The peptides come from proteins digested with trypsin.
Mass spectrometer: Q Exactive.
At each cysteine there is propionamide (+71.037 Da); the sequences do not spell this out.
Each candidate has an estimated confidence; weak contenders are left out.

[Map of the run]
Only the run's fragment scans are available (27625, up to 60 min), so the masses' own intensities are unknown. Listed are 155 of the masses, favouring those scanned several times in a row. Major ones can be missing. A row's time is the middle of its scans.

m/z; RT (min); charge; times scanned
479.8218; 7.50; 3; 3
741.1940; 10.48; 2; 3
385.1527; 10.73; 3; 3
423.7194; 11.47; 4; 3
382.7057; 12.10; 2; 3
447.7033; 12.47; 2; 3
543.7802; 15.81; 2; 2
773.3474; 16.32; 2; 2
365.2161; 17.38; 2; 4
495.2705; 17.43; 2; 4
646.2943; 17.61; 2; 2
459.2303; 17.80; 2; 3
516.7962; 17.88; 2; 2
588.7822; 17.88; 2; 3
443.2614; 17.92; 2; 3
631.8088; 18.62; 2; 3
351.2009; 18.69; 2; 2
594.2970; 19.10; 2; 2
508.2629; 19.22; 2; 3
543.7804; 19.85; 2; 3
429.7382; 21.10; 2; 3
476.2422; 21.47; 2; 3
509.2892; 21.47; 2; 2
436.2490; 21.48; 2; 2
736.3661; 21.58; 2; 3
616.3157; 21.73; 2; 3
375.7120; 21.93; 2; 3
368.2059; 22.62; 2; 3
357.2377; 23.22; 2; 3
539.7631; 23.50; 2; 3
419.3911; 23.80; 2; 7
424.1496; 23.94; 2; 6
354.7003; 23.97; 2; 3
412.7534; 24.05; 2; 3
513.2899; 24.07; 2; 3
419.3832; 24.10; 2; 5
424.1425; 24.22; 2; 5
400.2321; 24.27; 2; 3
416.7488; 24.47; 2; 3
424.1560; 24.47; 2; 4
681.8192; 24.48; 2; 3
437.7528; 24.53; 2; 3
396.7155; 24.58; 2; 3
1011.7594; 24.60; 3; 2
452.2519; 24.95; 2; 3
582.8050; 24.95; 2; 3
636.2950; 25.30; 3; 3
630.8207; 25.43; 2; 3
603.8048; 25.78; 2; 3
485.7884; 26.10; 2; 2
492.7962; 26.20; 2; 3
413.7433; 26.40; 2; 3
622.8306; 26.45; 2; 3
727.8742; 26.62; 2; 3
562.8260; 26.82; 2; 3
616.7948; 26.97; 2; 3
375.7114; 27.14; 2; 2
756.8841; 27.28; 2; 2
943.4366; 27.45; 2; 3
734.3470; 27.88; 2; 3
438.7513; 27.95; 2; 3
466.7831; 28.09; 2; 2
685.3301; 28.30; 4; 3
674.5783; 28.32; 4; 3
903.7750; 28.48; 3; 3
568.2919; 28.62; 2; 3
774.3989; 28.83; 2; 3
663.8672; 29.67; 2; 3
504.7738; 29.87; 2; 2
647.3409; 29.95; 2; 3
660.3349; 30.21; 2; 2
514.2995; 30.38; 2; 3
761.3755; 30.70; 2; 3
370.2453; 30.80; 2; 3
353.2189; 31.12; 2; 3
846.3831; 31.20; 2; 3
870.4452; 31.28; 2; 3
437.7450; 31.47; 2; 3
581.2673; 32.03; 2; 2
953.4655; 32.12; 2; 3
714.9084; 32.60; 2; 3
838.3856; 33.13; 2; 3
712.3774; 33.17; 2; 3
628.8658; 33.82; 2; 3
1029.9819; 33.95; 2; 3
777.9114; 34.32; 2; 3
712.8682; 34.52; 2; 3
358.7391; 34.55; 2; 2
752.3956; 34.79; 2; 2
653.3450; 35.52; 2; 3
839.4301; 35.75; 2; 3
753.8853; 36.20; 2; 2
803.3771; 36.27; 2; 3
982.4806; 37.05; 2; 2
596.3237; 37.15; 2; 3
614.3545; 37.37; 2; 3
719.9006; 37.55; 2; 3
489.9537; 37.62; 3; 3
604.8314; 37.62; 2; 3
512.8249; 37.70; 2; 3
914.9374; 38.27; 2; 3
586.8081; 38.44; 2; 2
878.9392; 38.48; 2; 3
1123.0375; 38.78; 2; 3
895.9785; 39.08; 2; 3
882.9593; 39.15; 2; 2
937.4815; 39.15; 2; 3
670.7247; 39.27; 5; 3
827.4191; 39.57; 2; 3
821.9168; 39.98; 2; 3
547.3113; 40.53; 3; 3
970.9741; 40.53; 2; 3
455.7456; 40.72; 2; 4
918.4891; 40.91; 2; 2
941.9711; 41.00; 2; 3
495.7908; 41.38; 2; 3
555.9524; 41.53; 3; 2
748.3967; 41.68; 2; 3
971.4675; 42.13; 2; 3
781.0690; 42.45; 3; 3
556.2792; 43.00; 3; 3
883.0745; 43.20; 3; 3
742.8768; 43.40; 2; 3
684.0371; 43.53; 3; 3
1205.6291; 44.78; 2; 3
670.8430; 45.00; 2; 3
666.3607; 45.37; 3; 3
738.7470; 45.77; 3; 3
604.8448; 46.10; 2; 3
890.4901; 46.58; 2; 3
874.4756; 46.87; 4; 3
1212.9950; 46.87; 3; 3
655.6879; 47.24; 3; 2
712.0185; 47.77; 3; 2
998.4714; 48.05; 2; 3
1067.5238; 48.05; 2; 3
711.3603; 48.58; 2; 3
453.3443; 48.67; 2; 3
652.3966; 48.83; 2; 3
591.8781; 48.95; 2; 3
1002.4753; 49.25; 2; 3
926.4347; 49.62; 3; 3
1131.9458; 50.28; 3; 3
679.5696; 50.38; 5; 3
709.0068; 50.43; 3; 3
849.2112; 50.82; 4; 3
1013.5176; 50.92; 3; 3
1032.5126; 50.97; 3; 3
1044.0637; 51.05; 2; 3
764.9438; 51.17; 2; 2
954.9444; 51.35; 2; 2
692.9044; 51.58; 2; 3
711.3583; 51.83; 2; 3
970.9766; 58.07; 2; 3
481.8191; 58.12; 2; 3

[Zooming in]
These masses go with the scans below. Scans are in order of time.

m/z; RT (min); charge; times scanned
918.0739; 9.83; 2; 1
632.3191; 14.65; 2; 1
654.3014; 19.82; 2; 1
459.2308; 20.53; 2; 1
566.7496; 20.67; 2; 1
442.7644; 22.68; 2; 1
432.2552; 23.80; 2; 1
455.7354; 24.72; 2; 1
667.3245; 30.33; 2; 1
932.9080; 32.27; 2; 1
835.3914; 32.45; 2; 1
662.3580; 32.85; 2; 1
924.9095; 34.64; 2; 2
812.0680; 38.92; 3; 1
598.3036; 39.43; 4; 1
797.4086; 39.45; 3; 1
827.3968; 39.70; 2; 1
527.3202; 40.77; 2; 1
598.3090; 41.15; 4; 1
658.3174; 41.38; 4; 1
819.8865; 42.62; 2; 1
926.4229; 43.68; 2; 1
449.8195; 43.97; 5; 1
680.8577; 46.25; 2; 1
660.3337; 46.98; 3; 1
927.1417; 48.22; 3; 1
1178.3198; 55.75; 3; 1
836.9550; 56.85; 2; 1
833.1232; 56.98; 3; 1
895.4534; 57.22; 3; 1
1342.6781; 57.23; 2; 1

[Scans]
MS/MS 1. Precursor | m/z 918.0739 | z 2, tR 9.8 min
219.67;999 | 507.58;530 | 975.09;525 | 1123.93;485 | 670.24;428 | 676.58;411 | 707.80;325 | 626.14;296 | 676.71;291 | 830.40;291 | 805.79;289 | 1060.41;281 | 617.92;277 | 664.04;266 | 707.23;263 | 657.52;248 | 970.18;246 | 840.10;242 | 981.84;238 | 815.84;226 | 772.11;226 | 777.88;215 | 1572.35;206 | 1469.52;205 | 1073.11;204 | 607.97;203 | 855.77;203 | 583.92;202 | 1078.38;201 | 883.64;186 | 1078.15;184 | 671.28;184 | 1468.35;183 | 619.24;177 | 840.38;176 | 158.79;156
Peaks accounted for: none made
Candidate: not identified

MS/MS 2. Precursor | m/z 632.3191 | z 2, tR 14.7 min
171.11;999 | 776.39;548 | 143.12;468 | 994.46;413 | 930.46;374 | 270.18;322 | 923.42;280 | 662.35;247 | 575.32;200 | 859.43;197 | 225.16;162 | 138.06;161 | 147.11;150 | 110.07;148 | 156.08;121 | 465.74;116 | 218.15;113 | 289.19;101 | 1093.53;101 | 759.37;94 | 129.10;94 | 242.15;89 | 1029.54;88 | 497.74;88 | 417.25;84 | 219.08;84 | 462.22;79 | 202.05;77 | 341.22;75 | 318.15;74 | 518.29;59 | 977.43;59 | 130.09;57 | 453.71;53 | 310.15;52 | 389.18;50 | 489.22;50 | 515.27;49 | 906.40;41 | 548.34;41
Peaks accounted for: y1 147.11 | y2 218.15 | y3 289.19 | y4 417.25 | y5 518.29 | y6 575.32 | y7 662.35 | y8 776.39 | y9 923.42 | y9^2 462.22 | y10 994.46 | y10^2 497.74 | y11 1093.53 | b2 171.11 | b3 270.18 | b4 341.22 | y1-18 129.10 | y1-17 130.09 | y8-17 759.37 | y9-64 859.43 | y9-17 906.40 | y9-17^2 453.71 | y10-64 930.46 | y10-17 977.43 | y10-64^2 465.74 | y10-17^2 489.22 | y11-64 1029.54 | a2 143.12 | internal AM(ox) 219.08 | internal AVA 242.15 | internal VAM(ox) 318.15 | internal AVAM(ox) 389.18
Candidate: VAVAM(ox)NSGTQAAK - 0.90

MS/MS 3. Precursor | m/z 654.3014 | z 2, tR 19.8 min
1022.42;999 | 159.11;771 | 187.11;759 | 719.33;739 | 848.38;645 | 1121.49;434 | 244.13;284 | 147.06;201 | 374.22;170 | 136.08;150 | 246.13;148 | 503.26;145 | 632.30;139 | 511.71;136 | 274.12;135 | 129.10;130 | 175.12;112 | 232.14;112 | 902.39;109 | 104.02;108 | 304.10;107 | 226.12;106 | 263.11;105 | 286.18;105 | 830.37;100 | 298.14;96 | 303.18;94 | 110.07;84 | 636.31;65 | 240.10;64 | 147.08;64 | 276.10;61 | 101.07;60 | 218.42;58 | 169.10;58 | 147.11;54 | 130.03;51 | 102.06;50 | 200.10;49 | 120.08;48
Peaks accounted for: y1 175.12 | y2 232.14 | y3 303.18 | y4 374.22 | y5 503.26 | y6 632.30 | y7 719.33 | y8 848.38 | y9 1022.42 | y9^2 511.71 | y10 1121.49 | b2 187.11 | b3 286.18 | y8-18 830.37 | b2-18 169.10 | a2 159.11 | internal AAG 200.10 | internal VC-28 246.13 | internal VC 274.12 | internal CE-28 276.10 | internal CE 304.10 | immonium E 102.06
Candidate: SVVCESEEAAGR - 0.99

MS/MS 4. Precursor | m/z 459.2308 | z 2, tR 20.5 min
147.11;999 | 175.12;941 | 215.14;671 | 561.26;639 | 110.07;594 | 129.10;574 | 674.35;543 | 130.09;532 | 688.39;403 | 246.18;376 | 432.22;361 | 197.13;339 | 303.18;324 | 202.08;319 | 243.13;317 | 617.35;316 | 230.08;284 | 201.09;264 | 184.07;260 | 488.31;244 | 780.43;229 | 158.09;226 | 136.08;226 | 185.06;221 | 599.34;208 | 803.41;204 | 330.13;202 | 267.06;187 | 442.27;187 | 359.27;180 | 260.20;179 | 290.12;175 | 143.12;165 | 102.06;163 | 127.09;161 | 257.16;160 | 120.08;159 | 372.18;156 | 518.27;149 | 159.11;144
Peaks accounted for: y1 147.11 | y2 246.18 | y3 359.27 | y4 488.31 | y5 617.35 | y6 688.39 | y7 803.41 | b2 230.08 | y1-18 129.10 | y1-17 130.09 | y5-18 599.34 | a2 202.08 | internal AEE 330.13 | internal EEL 372.18 | immonium E 102.06
Candidate: NDAEELVK - 0.90

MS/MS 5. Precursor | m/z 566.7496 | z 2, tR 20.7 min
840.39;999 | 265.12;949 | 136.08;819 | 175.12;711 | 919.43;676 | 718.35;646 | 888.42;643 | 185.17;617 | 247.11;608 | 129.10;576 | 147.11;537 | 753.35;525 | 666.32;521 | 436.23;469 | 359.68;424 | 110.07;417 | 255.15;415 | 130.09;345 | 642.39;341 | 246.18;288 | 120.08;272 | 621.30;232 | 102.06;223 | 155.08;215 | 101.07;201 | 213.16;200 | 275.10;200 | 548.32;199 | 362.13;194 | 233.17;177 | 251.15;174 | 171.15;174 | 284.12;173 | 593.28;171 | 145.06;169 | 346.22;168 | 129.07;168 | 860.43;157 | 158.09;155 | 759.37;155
Peaks accounted for: y1 175.12 | y3 436.23 | y5 666.32 | y6 753.35 | y7 840.39 | y1-17 158.09 | b2-18 275.10 | b3-18 362.13 | a1 102.06 | a2 265.12 | immonium F 120.08 | immonium Y 136.08
Candidate: EYSSTEFNR - 0.99

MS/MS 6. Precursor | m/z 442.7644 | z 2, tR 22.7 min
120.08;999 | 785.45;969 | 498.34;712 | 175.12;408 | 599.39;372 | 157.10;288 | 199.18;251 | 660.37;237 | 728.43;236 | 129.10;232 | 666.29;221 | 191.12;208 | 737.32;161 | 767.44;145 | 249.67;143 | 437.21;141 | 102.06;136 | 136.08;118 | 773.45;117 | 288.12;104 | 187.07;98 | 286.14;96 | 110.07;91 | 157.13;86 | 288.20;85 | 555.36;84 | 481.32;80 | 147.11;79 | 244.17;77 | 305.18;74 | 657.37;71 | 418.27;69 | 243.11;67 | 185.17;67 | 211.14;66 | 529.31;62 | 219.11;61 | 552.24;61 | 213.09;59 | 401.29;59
Peaks accounted for: y1 175.12 | y2 288.20 | y3 401.29 | y4 498.34 | y4^2 249.67 | y5 599.39 | y6 728.43 | y7 785.45 | b2 157.10 | b3 286.14 | y4-17 481.32 | y7-18 767.44 | a2 129.10 | internal GE 187.07 | internal PI 211.14 | internal GET 288.12 | immonium E 102.06
Candidate: VGETPIIR - 0.99

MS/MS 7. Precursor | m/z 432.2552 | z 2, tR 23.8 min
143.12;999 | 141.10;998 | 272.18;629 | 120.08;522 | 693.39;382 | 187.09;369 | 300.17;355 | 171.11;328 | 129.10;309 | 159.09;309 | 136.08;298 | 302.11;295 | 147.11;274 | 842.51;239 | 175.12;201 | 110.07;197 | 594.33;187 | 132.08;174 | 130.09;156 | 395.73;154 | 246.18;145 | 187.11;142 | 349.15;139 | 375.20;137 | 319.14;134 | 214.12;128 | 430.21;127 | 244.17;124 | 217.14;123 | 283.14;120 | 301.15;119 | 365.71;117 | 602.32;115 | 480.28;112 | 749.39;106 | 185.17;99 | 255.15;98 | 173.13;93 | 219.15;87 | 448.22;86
Peaks accounted for: y1 147.11 | y2 246.18 | y4 480.28 | y5 594.33 | y6 693.39 | b2 171.11 | y1-18 129.10 | y1-17 130.09 | a2 143.12 | internal VNS-18 283.14 | internal VNS 301.15 | internal NSF 349.15 | internal VNSF 448.22 | immonium F 120.08
Candidate: AVVNSFVK - 0.99

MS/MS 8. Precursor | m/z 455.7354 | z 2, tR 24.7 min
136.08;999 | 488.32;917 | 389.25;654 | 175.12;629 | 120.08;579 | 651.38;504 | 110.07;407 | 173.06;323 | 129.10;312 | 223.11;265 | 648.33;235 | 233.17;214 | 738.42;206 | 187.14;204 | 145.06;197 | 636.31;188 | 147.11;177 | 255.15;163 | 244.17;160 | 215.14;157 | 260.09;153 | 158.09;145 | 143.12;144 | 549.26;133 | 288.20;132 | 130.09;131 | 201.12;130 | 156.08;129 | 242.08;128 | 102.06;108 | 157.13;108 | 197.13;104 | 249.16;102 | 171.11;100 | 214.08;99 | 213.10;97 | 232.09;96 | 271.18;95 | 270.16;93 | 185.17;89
Peaks accounted for: y1 175.12 | y2 288.20 | y3 389.25 | y4 488.32 | y5 651.38 | y6 738.42 | b2 173.06 | b3 260.09 | y1-17 158.09 | y2-17 271.18 | b3-18 242.08 | a2 145.06 | a3 232.09 | internal TL-28 187.14 | internal TL-18 197.13 | internal VT 201.12 | internal TL 215.14 | immonium Y 136.08
Candidate: DGSYVTLR - 0.99

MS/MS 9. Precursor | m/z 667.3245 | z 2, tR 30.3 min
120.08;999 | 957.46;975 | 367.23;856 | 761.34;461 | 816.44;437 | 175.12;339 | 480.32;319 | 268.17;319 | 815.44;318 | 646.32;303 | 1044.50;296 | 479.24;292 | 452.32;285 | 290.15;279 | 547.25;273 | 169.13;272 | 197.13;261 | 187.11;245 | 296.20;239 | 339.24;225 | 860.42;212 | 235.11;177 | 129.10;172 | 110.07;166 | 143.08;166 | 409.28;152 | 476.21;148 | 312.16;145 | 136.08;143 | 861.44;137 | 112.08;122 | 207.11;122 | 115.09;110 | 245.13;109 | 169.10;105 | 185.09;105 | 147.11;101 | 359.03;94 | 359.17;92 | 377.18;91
Peaks accounted for: y1 175.12 | y4 476.21 | y5 547.25 | y6 646.32 | y7 761.34 | y8 860.42 | y9 957.46 | y9^2 479.24 | b2 143.08 | b3 290.15 | b4 377.18 | b11 1044.50 | b4-18 359.17 | a2 115.09 | internal PV-28 169.13 | internal SP 185.09 | internal PV 197.13 | internal FS-28 207.11 | internal FS 235.11 | internal PVD 312.16 | immonium F 120.08
Candidate: AAFSPVDVAGEDR - 0.99

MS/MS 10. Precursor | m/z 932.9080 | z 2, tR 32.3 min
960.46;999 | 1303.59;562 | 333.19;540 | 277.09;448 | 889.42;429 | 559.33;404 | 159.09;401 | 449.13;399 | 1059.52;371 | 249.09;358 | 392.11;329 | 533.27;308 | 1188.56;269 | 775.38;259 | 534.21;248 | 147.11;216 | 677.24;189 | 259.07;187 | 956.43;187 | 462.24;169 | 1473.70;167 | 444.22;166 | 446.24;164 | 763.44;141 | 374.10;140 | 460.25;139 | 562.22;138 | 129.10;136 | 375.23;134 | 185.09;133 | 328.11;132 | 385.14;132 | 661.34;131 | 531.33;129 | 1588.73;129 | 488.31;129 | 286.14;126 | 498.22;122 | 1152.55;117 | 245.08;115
Peaks accounted for: y1 147.11 | y2 333.19 | y3 462.24 | y4 533.27 | y5 661.34 | y6 775.38 | y7 889.42 | y8 960.46 | y9 1059.52 | y10 1188.56 | y11 1303.59 | y13 1473.70 | y14 1588.73 | b2 277.09 | b3 392.11 | b4 449.13 | b5 562.22 | b6 677.24 | y1-18 129.10 | y3-18 444.22 | b2-18 259.07 | b3-64 328.11 | b3-18 374.10 | b4-64 385.14 | b5-64 498.22 | a2 249.09 | internal ED 245.08 | internal DGL 286.14 | immonium W 159.09
Candidate: M(ox)EDGLDEVANNQAEWK - 0.99

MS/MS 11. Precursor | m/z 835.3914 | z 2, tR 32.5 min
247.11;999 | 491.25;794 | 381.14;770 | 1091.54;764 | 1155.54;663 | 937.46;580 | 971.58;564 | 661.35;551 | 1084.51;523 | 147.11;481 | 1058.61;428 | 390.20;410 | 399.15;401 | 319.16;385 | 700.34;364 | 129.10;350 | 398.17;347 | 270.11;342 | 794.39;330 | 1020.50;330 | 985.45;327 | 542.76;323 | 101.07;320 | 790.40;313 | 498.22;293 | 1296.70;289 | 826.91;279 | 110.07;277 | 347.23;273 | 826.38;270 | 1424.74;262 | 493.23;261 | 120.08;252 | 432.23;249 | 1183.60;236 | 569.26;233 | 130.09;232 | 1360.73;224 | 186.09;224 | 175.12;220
Peaks accounted for: y1 147.11 | y3 319.16 | y4 390.20 | y5 491.25 | y7 661.35 | y8 790.40 | y9 937.46 | y11 1155.54 | b2 186.09 | y1-18 129.10 | y1-17 130.09 | y10-64 1020.50 | y11-64 1091.54 | b3-17 270.11 | b4-18 398.17 | b4-17 399.15 | b5-17 498.22 | b6-17 569.26 | a1 101.07 | p-18^2 826.38 | immonium F 120.08
Candidate: QGTEVAM(ox)FEGITAGDK - 0.99
Another precursor seems to contribute: VFQTHSPVIDSITVK, charge 2, m/z 835.96; its peaks: y3 347.23 | b6 700.34 | y9 971.58 | y10 1058.61

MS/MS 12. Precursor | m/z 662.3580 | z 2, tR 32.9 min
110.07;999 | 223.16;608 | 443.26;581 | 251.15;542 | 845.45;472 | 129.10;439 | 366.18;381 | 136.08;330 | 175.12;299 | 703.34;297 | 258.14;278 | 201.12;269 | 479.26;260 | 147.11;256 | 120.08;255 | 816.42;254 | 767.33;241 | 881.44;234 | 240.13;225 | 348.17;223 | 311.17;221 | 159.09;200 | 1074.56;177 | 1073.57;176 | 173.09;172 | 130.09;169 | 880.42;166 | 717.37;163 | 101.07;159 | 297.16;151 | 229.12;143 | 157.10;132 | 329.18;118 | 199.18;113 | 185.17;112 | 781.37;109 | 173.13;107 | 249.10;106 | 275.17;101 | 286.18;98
Peaks accounted for: y1 147.11 | y2 275.17 | y4 443.26 | y8 845.45 | y10 1073.57 | b2 251.15 | b3 366.18 | b4 479.26 | y1-18 129.10 | y1-17 130.09 | y2-17 258.14 | y3-17 329.18 | b3-18 348.17 | a2 223.16 | internal LD-28 201.12 | internal LD 229.12 | internal PAQ 297.16 | immonium Q 101.07 | immonium H 110.07 | immonium F 120.08 | y10+i 1074.56
Candidate: HLDLPGFTPAQK - 0.99

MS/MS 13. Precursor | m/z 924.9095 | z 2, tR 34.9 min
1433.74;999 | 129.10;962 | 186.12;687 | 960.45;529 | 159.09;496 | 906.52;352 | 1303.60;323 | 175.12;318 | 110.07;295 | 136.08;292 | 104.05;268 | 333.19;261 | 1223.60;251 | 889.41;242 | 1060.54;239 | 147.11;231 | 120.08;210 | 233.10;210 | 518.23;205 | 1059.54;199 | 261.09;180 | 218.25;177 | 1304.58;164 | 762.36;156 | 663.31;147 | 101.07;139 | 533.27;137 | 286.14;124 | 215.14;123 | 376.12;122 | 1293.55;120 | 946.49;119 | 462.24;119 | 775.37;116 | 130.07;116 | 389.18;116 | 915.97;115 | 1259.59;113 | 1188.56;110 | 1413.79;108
Relative to scan 10, this peptide measures about 16.00 Da lighter. Shared peaks include that scan's y3, y4, y6, y7, y8, y9, y10 and y11. Shifted by that mass: scan 10's b2 to 261.09, b3 to 376.12.
Peaks accounted for: y1 147.11 | y2 333.19 | y3 462.24 | y4 533.27 | y6 775.37 | y7 889.41 | y8 960.45 | y9 1059.54 | y10 1188.56 | y11 1303.60 | b2 261.09 | b3 376.12 | y1-18 129.10 | a2 233.10 | internal DGL 286.14 | immonium Q 101.07 | immonium M 104.05 | immonium W 159.09 | y9+i 1060.54
Candidate: MEDGLDEVANNQAEWK - 0.99

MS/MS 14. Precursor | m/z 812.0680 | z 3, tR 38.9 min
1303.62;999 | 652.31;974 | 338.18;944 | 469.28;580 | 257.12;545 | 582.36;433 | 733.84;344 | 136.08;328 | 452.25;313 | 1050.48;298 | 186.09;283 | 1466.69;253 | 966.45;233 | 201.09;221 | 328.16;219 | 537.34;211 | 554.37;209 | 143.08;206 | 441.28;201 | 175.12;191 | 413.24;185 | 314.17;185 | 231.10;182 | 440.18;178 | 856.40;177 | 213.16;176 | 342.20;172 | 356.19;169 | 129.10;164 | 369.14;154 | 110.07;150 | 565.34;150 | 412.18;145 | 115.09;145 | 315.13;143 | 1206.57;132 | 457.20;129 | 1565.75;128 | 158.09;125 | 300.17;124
Peaks accounted for: y1 175.12 | y2 338.18 | y7 856.40 | y9 1050.48 | y11 1206.57 | y12 1303.62 | y12^2 652.31 | y13 1466.69 | y13^2 733.84 | y14 1565.75 | b2 143.08 | b3 257.12 | b4 328.16 | b5 457.20 | y1-17 158.09 | b5-17 440.18 | a2 115.09 | a4 300.17 | internal AN 186.09 | internal AE 201.09 | internal IV 213.16 | internal AEI 314.17 | internal NAE 315.13 | internal EIV 342.20 | internal AEIV 413.24 | immonium H 110.07 | immonium Y 136.08
Candidate: AANAEAEIVVYPGVGHAFNADYR - 0.99

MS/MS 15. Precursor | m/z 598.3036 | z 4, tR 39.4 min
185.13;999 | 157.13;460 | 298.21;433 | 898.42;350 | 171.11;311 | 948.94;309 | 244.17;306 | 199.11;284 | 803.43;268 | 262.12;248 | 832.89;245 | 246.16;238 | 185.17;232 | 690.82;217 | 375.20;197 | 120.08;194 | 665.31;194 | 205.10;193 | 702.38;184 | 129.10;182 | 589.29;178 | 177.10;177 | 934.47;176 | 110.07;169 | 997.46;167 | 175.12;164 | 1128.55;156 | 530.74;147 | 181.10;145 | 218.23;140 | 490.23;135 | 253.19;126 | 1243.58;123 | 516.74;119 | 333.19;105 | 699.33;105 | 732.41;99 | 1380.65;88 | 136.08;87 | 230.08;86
Peaks accounted for: y1 175.12 | y2 246.16 | y3 375.20 | y4 490.23 | y5 589.29 | y6 702.38 | y7 803.43 | y8 934.47 | y10 1128.55 | y11 1243.58 | y12^2 690.82 | y15^2 832.89 | y16^2 898.42 | y17^2 948.94 | y18^2 997.46 | y18^3 665.31 | b2 185.13 | b3 298.21 | a2 157.13 | internal PT-28 171.11 | internal PT-18 181.10 | internal PT 199.11 | immonium H 110.07
Candidate: IALVPTMGNLHDGHMTLVDEAR - 0.99

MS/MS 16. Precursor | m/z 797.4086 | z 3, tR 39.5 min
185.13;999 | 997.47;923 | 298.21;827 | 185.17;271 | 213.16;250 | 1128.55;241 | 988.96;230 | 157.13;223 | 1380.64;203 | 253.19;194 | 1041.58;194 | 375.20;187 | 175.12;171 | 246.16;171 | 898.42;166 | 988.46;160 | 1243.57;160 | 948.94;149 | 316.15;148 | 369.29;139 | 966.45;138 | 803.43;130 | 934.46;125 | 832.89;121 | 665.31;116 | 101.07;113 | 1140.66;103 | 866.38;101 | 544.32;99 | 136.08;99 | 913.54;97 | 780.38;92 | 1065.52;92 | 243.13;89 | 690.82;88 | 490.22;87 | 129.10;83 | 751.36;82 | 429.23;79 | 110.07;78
The same neutral mass as scan 15, in a different charge state and at about the same time. The peaks in common include that scan's y8, y10, y11, y12^2, y15^2, y16^2, y17^2 and y18^2.
Peaks accounted for: y1 175.12 | y2 246.16 | y3 375.20 | y4 490.22 | y7 803.43 | y8 934.46 | y10 1128.55 | y11 1243.57 | y12 1380.64 | y12^2 690.82 | y15^2 832.89 | y16^2 898.42 | y17^2 948.94 | y18^2 997.47 | b2 185.13 | b3 298.21 | y18-18^2 988.46 | y18-17^2 988.96 | a2 157.13 | internal LV-28 185.17 | internal LV 213.16 | internal TLVD 429.23 | immonium H 110.07
Candidate: IALVPTMGNLHDGHMTLVDEAR - 0.99

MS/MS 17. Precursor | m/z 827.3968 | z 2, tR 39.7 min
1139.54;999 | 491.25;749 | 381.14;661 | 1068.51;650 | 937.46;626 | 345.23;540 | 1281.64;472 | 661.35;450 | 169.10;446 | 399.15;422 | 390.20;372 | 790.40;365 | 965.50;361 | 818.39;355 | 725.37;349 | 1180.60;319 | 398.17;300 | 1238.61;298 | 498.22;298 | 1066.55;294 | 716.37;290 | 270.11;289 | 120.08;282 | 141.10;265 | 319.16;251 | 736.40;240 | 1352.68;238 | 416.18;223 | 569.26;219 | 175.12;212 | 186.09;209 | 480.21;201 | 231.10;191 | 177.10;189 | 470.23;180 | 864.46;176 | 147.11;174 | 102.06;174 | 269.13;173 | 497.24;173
Against scan 11, this peptide measures about 15.99 Da lighter. Shared peaks include that scan's b2, y1, y3, y4, y5, y7, y8 and y9. Shifted by that mass: scan 11's y11 to 1139.54.
Peaks accounted for: y1 147.11 | y3 319.16 | y4 390.20 | y5 491.25 | y7 661.35 | y8 790.40 | y9 937.46 | y10 1068.51 | y11 1139.54 | y12 1238.61 | b2 186.09 | b4 416.18 | b3-18 269.13 | b3-17 270.11 | b4-18 398.17 | b4-17 399.15 | b5-18 497.24 | b5-17 498.22 | b6-17 569.26 | p-18^2 818.39 | internal TE 231.10 | immonium E 102.06 | immonium F 120.08
Candidate: QGTEVAMFEGITAGDK - 0.99
Another precursor seems to contribute: GFPATNTTQYLDGLR, charge 2, m/z 827.42; its peaks: y1 175.12 | y3 345.23 | y6 736.40 | y7 864.46 | y8 965.50 | y9 1066.55 | y10 1180.60 | y11 1281.64 | y12 1352.68

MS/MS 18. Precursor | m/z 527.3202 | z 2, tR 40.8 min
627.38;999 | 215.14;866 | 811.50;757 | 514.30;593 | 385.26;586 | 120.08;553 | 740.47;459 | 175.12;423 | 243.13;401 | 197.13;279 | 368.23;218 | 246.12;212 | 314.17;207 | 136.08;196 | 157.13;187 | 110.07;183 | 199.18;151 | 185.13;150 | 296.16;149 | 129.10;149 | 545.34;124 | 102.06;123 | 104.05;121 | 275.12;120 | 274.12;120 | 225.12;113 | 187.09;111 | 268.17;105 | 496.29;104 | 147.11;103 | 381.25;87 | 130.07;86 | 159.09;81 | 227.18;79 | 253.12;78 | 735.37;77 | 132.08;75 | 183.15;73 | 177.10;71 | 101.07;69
Peaks accounted for: y1 175.12 | y3 385.26 | y4 514.30 | y5 627.38 | y6 740.47 | y7 811.50 | b2 243.13 | b3 314.17 | y3-17 368.23 | y4-18 496.29 | b2-18 225.12 | b3-18 296.16 | a1 102.06 | a2 215.14 | internal LA-28 157.13 | internal LA 185.13 | internal LI-28 199.18 | internal LI 227.18
Candidate: ELALIEPLR - 0.99

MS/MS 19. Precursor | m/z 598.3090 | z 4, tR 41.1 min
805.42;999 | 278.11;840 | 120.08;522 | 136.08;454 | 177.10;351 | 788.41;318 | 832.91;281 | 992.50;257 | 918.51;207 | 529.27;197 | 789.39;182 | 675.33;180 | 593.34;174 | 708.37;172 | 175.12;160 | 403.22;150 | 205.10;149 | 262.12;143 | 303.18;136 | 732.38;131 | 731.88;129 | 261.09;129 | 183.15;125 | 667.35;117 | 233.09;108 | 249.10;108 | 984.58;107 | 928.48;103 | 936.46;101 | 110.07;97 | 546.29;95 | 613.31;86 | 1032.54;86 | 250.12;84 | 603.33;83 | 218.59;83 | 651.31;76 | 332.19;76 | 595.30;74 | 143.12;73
Peaks accounted for: y1 175.12 | y2 303.18 | y4 529.27 | y7 936.46 | y9^2 603.33 | y10^2 667.35 | y11^2 731.88 | y12^2 789.39 | y13^2 832.91 | b5 613.31 | b2-17 249.10 | b5-18 595.30 | immonium H 110.07 | immonium F 120.08 | immonium Y 136.08 | y11^2+i 732.38
Candidate: QHLFSISDEQLRPYFPEQR - 0.90

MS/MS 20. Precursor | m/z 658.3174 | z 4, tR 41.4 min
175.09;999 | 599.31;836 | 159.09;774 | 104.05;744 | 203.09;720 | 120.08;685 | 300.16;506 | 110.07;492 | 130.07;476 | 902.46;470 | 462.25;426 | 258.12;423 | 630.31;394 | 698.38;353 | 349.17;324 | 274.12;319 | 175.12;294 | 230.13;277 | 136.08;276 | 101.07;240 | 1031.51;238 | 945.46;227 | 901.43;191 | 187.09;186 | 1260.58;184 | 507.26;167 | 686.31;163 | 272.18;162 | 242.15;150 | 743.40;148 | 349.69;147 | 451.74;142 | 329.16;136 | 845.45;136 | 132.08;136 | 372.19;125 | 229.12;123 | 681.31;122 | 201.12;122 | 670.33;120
Peaks accounted for: y1 175.12 | y2 349.17 | y3 462.25 | y4 599.31 | y4^2 300.16 | y5 698.38 | y5^2 349.69 | y6 845.45 | y7 902.46 | y7^2 451.74 | y8 1031.51 | y10 1260.58 | y14^2 901.43 | b2 203.09 | b3 274.12 | y8-18^2 507.26 | y11-17^2 686.31 | a2 175.09 | internal AW-28 230.13 | internal LQ 242.15 | internal AW 258.12 | internal AAW 329.16 | immonium Q 101.07 | immonium M 104.05 | immonium H 110.07 | immonium F 120.08 | immonium Y 136.08 | immonium W 159.09
Candidate: MAAWLQQHYLQNDEGFVHICR - 0.99

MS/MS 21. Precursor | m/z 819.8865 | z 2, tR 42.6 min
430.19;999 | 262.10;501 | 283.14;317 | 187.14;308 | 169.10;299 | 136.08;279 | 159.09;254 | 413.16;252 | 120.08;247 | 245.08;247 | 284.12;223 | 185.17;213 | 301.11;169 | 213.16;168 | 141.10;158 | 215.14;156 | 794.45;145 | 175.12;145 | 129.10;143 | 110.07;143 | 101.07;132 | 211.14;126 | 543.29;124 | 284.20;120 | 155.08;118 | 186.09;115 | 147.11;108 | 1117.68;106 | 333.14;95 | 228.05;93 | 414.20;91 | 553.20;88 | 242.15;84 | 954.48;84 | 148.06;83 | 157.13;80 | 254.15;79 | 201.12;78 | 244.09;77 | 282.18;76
Peaks accounted for: y1 148.06 | y2 262.10 | y3 333.14 | y4 430.19 | b2 215.14 | y2-18 244.09 | y2-17 245.08 | y4-17 413.16 | a2 187.14 | internal PA-28 141.10 | internal PA 169.10 | internal AN 186.09 | internal LS 201.12 | internal LP 211.14 | internal QL 242.15 | internal LPA 282.18 | internal PAN 283.14 | immonium Q 101.07 | immonium Y 136.08 | immonium W 159.09
Candidate: TLSETWSYQLPANE - 0.85

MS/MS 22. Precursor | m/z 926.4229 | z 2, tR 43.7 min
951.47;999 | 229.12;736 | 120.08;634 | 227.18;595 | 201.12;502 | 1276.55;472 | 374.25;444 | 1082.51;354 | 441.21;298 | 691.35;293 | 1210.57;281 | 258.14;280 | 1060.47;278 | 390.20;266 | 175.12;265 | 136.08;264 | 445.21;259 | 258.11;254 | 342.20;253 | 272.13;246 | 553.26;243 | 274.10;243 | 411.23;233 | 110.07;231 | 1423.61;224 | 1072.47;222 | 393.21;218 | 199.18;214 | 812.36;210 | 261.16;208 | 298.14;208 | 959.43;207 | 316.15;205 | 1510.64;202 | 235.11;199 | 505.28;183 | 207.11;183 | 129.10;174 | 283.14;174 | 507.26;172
Peaks accounted for: y4 441.21 | y7 812.36 | y8 959.43 | y9 1060.47 | y11 1276.55 | y12 1423.61 | y13 1510.64 | b2 229.12 | b3 342.20 | b4-18 411.23 | a2 201.12 | internal DLS-18 298.14 | internal DLS 316.15 | immonium H 110.07 | immonium F 120.08
Candidate: LDLSFSETFNQEHVAD - 0.99

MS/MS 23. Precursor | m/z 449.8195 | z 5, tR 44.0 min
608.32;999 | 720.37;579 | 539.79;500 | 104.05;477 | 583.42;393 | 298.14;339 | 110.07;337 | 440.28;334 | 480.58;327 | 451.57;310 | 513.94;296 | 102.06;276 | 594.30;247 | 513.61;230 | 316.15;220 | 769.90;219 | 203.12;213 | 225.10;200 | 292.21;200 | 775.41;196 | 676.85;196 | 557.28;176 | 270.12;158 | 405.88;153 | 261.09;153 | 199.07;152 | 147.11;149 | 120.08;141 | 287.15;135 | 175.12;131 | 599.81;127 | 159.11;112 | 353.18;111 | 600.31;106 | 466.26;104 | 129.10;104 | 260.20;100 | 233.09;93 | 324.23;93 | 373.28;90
Peaks accounted for: y1 175.12 | y6 775.41 | y7^2 466.26 | y8^2 539.79 | y9^2 608.32 | y9^3 405.88 | y10^2 676.85 | y10^3 451.57 | y11^2 720.37 | y11^3 480.58 | y12^2 769.90 | y12^3 513.61 | y13^3 557.28 | y14^3 600.31 | b3 316.15 | y9-17^2 599.81 | b2-18 199.07 | b3-18 298.14 | a1 102.06 | internal SH 225.10 | internal ME-28 233.09 | internal ME 261.09 | immonium M 104.05 | immonium H 110.07 | immonium F 120.08 | y12^3+i 513.94
Candidate: ESVMEMVSHHFRPEFINR - 0.99

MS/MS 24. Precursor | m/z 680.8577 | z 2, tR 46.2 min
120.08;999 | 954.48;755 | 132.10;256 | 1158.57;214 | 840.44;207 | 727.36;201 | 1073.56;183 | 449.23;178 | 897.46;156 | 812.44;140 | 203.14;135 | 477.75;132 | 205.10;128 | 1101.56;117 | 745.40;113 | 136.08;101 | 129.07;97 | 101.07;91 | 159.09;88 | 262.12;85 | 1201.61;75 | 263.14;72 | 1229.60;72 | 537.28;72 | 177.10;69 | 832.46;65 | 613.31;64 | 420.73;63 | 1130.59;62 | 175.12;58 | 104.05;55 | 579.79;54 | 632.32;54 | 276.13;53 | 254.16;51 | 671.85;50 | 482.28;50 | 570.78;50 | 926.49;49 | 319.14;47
Peaks accounted for: y1 132.10 | y2 203.14 | b2 254.16 | b4 482.28 | b5 613.31 | b7 727.36 | b8 840.44 | b8^2 420.73 | b9 897.46 | b9^2 449.23 | b10 954.48 | b10^2 477.75 | b11 1101.56 | b12 1158.57 | b12^2 579.79 | b13 1229.60 | b12-18^2 570.78 | a8 812.44 | a10 926.49 | a11 1073.56 | a12 1130.59 | a13 1201.61 | p-18^2 671.85 | internal GA-28 101.07 | internal GA 129.07 | internal GF-28 177.10 | internal GF 205.10 | internal GGF 262.12 | internal FGA 276.13 | internal GGFG 319.14 | immonium M 104.05 | immonium F 120.08
Candidate: RPEVMGGLGGFGAL - 0.99

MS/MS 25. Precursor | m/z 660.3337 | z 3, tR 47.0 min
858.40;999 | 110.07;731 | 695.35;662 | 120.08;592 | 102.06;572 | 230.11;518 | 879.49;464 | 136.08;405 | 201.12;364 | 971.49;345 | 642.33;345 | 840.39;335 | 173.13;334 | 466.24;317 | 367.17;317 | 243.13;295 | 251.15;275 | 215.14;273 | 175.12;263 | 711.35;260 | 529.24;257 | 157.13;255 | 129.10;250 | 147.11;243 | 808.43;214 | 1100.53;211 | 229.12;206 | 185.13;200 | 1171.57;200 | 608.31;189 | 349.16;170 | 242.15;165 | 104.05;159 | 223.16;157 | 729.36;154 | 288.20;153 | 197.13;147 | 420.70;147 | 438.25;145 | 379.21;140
Peaks accounted for: y2 230.11 | y3 367.17 | y5 608.31 | y6 695.35 | y7 808.43 | b2 251.15 | b4 529.24 | b5 642.33 | b6 729.36 | b7 858.40 | b8 971.49 | b9 1100.53 | b10 1171.57 | y3-18 349.16 | b6-18 711.35 | b7-18 840.39 | b7-18^2 420.70 | a2 223.16 | internal AL-28 157.13 | internal LS-28 173.13 | internal AL 185.13 | internal LS 201.12 | internal EL-28 215.14 | internal DL 229.12 | internal LQ 242.15 | internal EL 243.13 | internal LQH 379.21 | internal SLQH 466.24 | immonium E 102.06 | immonium H 110.07 | immonium Y 136.08
Candidate: HLYDLSELEALSLQHPN - 0.99

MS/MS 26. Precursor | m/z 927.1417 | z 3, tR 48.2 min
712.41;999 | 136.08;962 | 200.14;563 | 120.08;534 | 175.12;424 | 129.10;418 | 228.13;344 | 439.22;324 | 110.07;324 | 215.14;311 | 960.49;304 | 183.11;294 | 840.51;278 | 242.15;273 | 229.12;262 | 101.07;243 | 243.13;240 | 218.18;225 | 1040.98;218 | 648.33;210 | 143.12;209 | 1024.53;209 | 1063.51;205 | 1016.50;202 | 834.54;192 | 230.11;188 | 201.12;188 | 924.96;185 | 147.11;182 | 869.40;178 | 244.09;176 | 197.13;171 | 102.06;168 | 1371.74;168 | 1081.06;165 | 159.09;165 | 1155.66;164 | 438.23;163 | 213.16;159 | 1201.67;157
Peaks accounted for: y1 175.12 | y6 712.41 | y7 840.51 | y12 1371.74 | y17^2 960.49 | y18^2 1024.53 | y19^2 1081.06 | b2 228.13 | b4-18 438.23 | b4-17 439.22 | a1 101.07 | a2 200.14 | internal LD-28 201.12 | internal VL 213.16 | internal LD 229.12 | internal LQ 242.15 | internal EN 244.09 | immonium E 102.06 | immonium Y 136.08
Candidate: QVLDYLQAENAYTDAMLKPQQALR - 0.90

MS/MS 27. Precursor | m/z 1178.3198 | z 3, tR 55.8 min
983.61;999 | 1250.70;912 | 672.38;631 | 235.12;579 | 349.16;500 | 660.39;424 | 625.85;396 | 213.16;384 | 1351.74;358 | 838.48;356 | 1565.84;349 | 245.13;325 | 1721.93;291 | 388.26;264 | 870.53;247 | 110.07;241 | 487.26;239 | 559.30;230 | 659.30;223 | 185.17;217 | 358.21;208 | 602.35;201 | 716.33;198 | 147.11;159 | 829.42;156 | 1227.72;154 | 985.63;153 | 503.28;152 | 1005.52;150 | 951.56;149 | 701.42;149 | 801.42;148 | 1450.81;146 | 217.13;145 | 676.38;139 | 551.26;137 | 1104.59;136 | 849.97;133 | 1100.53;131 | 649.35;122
Peaks accounted for: y1 147.11 | y4 388.26 | y5 503.28 | y6 602.35 | y7 701.42 | y8 838.48 | y9 951.56 | y12 1250.70 | y12^2 625.85 | y13 1351.74 | y13^2 676.38 | y14 1450.81 | y15 1565.84 | y17 1721.93 | b2 213.16 | b6 660.39 | b8 870.53 | b9 983.61 | b11 1227.72 | b16^2 849.97 | a2 185.17 | internal PF-28 217.13 | internal PH 235.12 | internal PF 245.13 | internal PHN 349.16 | internal IPF 358.21 | internal PFIE 487.26 | internal PHNPI 559.30 | internal PAMIHV 649.35 | internal PFIEGD 659.30 | internal PHNPII 672.38 | immonium H 110.07
Candidate: LVVPHNPIIPFIEGDGIGVDVTPAMIHVVDAAVK - 0.99

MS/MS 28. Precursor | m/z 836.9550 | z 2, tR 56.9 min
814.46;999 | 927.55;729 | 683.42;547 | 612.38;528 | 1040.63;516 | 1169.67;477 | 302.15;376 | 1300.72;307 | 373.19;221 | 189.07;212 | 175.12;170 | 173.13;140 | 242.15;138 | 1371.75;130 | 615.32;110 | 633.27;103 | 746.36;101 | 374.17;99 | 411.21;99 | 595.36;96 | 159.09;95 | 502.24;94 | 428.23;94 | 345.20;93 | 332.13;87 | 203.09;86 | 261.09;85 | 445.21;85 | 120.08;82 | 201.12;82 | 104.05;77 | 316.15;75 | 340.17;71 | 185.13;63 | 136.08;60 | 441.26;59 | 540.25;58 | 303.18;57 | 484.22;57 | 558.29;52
Peaks accounted for: y1 175.12 | y2 303.18 | y5 612.38 | y6 683.42 | y7 814.46 | y8 927.55 | y9 1040.63 | y10 1169.67 | y11 1300.72 | y12 1371.75 | b2 189.07 | b3 302.15 | b4 373.19 | b6 633.27 | b7 746.36 | y5-17 595.36 | a4 345.20 | internal LA 185.13 | internal AM 203.09 | internal GLA 242.15 | internal ME 261.09 | internal AME 332.13 | internal MEL 374.17 | internal LAME 445.21 | immonium M 104.05
Candidate: MGLAMELIMAPLVQR - 0.99

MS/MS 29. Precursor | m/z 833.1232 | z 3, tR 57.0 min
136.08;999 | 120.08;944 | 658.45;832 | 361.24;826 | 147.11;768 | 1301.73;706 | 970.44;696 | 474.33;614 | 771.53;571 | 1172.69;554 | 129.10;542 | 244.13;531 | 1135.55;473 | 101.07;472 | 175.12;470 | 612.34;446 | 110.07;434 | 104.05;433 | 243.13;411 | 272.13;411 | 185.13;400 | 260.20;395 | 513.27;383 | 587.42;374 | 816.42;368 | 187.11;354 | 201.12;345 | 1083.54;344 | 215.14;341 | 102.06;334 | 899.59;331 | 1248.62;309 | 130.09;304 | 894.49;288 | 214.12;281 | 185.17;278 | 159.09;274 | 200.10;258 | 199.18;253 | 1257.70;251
Peaks accounted for: y1 147.11 | y2 260.20 | y3 361.24 | y4 474.33 | y5 587.42 | y6 658.45 | y7 771.53 | y8 899.59 | y11 1172.69 | y12 1301.73 | b2 214.12 | b5 513.27 | b6 612.34 | b10 970.44 | b11 1083.54 | y1-18 129.10 | y1-17 130.09 | internal LA 185.13 | internal AQ 200.10 | internal IT 215.14 | internal EL 243.13 | immonium Q 101.07 | immonium E 102.06
Candidate: VNGELVDAGDLIESDAQLAIITIK - 0.99

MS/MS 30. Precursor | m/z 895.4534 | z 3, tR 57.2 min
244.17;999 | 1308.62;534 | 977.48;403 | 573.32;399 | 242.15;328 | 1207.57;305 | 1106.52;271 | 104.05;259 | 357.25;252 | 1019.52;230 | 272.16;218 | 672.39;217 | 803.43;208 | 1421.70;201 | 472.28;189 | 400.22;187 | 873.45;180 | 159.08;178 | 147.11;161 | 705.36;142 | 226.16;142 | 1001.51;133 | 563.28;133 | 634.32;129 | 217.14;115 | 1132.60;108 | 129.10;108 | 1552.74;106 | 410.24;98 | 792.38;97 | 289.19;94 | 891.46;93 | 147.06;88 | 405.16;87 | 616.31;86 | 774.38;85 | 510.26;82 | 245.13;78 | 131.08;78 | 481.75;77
Peaks accounted for: y1 147.11 | y2 244.17 | y3 357.25 | y4 472.28 | y5 573.32 | y6 672.39 | y7 803.43 | y8 977.48 | y9 1106.52 | y10 1207.57 | y11 1308.62 | y12 1421.70 | y13 1552.74 | b2 159.08 | b3 272.16 | b4 400.22 | b5 563.28 | b6 634.32 | b7 705.36 | b8 792.38 | b9 891.46 | b11 1019.52 | b12 1132.60 | y1-18 129.10 | y2-18 226.16 | b6-18 616.31 | b8-18 774.38 | b9-18 873.45 | b11-18 1001.51 | a2 131.08 | internal LM-28 217.14 | internal LQ 242.15 | internal LM 245.13 | immonium M 104.05
Candidate: SALQYAASVAGLMITTECMVTDLPK - 0.99

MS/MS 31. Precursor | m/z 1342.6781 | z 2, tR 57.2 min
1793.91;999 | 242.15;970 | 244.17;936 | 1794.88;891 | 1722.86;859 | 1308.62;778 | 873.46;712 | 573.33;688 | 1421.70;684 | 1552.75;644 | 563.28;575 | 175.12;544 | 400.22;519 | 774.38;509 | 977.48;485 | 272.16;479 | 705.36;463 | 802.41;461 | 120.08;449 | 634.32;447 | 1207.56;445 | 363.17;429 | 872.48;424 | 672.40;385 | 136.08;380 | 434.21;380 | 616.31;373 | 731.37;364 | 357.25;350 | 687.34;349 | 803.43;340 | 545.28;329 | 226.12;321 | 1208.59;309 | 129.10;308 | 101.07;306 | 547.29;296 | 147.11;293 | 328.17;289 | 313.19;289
Same neutral mass as scan 30, at another charge and at about the same time. Shared peaks include scan 30's y5, y6, y7, y8, y10, y11, y12 and y13.
Peaks accounted for: y1 147.11 | y2 244.17 | y3 357.25 | y5 573.33 | y6 672.40 | y7 803.43 | y8 977.48 | y10 1207.56 | y11 1308.62 | y12 1421.70 | y13 1552.75 | y15 1722.86 | y16 1793.91 | b3 272.16 | b4 400.22 | b5 563.28 | b6 634.32 | b7 705.36 | y1-18 129.10 | b5-18 545.28 | b6-18 616.31 | b7-18 687.34 | b8-18 774.38 | b9-18 873.46 | internal LQ 242.15 | internal ALQ 313.19 | internal QYA 363.17 | immonium Q 101.07 | immonium Y 136.08
Candidate: SALQYAASVAGLMITTECMVTDLPK - 0.99

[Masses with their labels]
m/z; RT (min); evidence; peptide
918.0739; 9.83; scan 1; no label
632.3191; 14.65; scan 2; VAVAM(ox)NSGTQAAK
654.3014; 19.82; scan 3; SVVCESEEAAGR
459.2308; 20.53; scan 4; NDAEELVK
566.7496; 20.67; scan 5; EYSSTEFNR
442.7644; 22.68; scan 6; VGETPIIR
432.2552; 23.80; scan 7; AVVNSFVK
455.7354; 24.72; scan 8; DGSYVTLR
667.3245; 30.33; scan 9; AAFSPVDVAGEDR
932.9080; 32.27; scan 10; M(ox)EDGLDEVANNQAEWK
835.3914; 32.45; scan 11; QGTEVAM(ox)FEGITAGDK
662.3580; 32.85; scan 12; HLDLPGFTPAQK
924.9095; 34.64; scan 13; MEDGLDEVANNQAEWK
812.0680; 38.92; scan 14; AANAEAEIVVYPGVGHAFNADYR
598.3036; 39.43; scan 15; IALVPTMGNLHDGHMTLVDEAR
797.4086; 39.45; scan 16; IALVPTMGNLHDGHMTLVDEAR
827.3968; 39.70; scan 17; QGTEVAMFEGITAGDK
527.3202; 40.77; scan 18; ELALIEPLR
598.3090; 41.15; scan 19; QHLFSISDEQLRPYFPEQR
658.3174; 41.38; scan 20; MAAWLQQHYLQNDEGFVHICR
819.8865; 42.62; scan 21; TLSETWSYQLPANE
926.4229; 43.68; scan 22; LDLSFSETFNQEHVAD
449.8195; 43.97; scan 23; ESVMEMVSHHFRPEFINR
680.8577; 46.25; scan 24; RPEVMGGLGGFGAL
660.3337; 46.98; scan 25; HLYDLSELEALSLQHPN
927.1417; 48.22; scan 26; QVLDYLQAENAYTDAMLKPQQALR
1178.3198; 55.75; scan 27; LVVPHNPIIPFIEGDGIGVDVTPAMIHVVDAAVK
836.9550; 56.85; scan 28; MGLAMELIMAPLVQR
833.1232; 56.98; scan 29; VNGELVDAGDLIESDAQLAIITIK
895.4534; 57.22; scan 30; SALQYAASVAGLMITTECMVTDLPK
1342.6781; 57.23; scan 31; SALQYAASVAGLMITTECMVTDLPK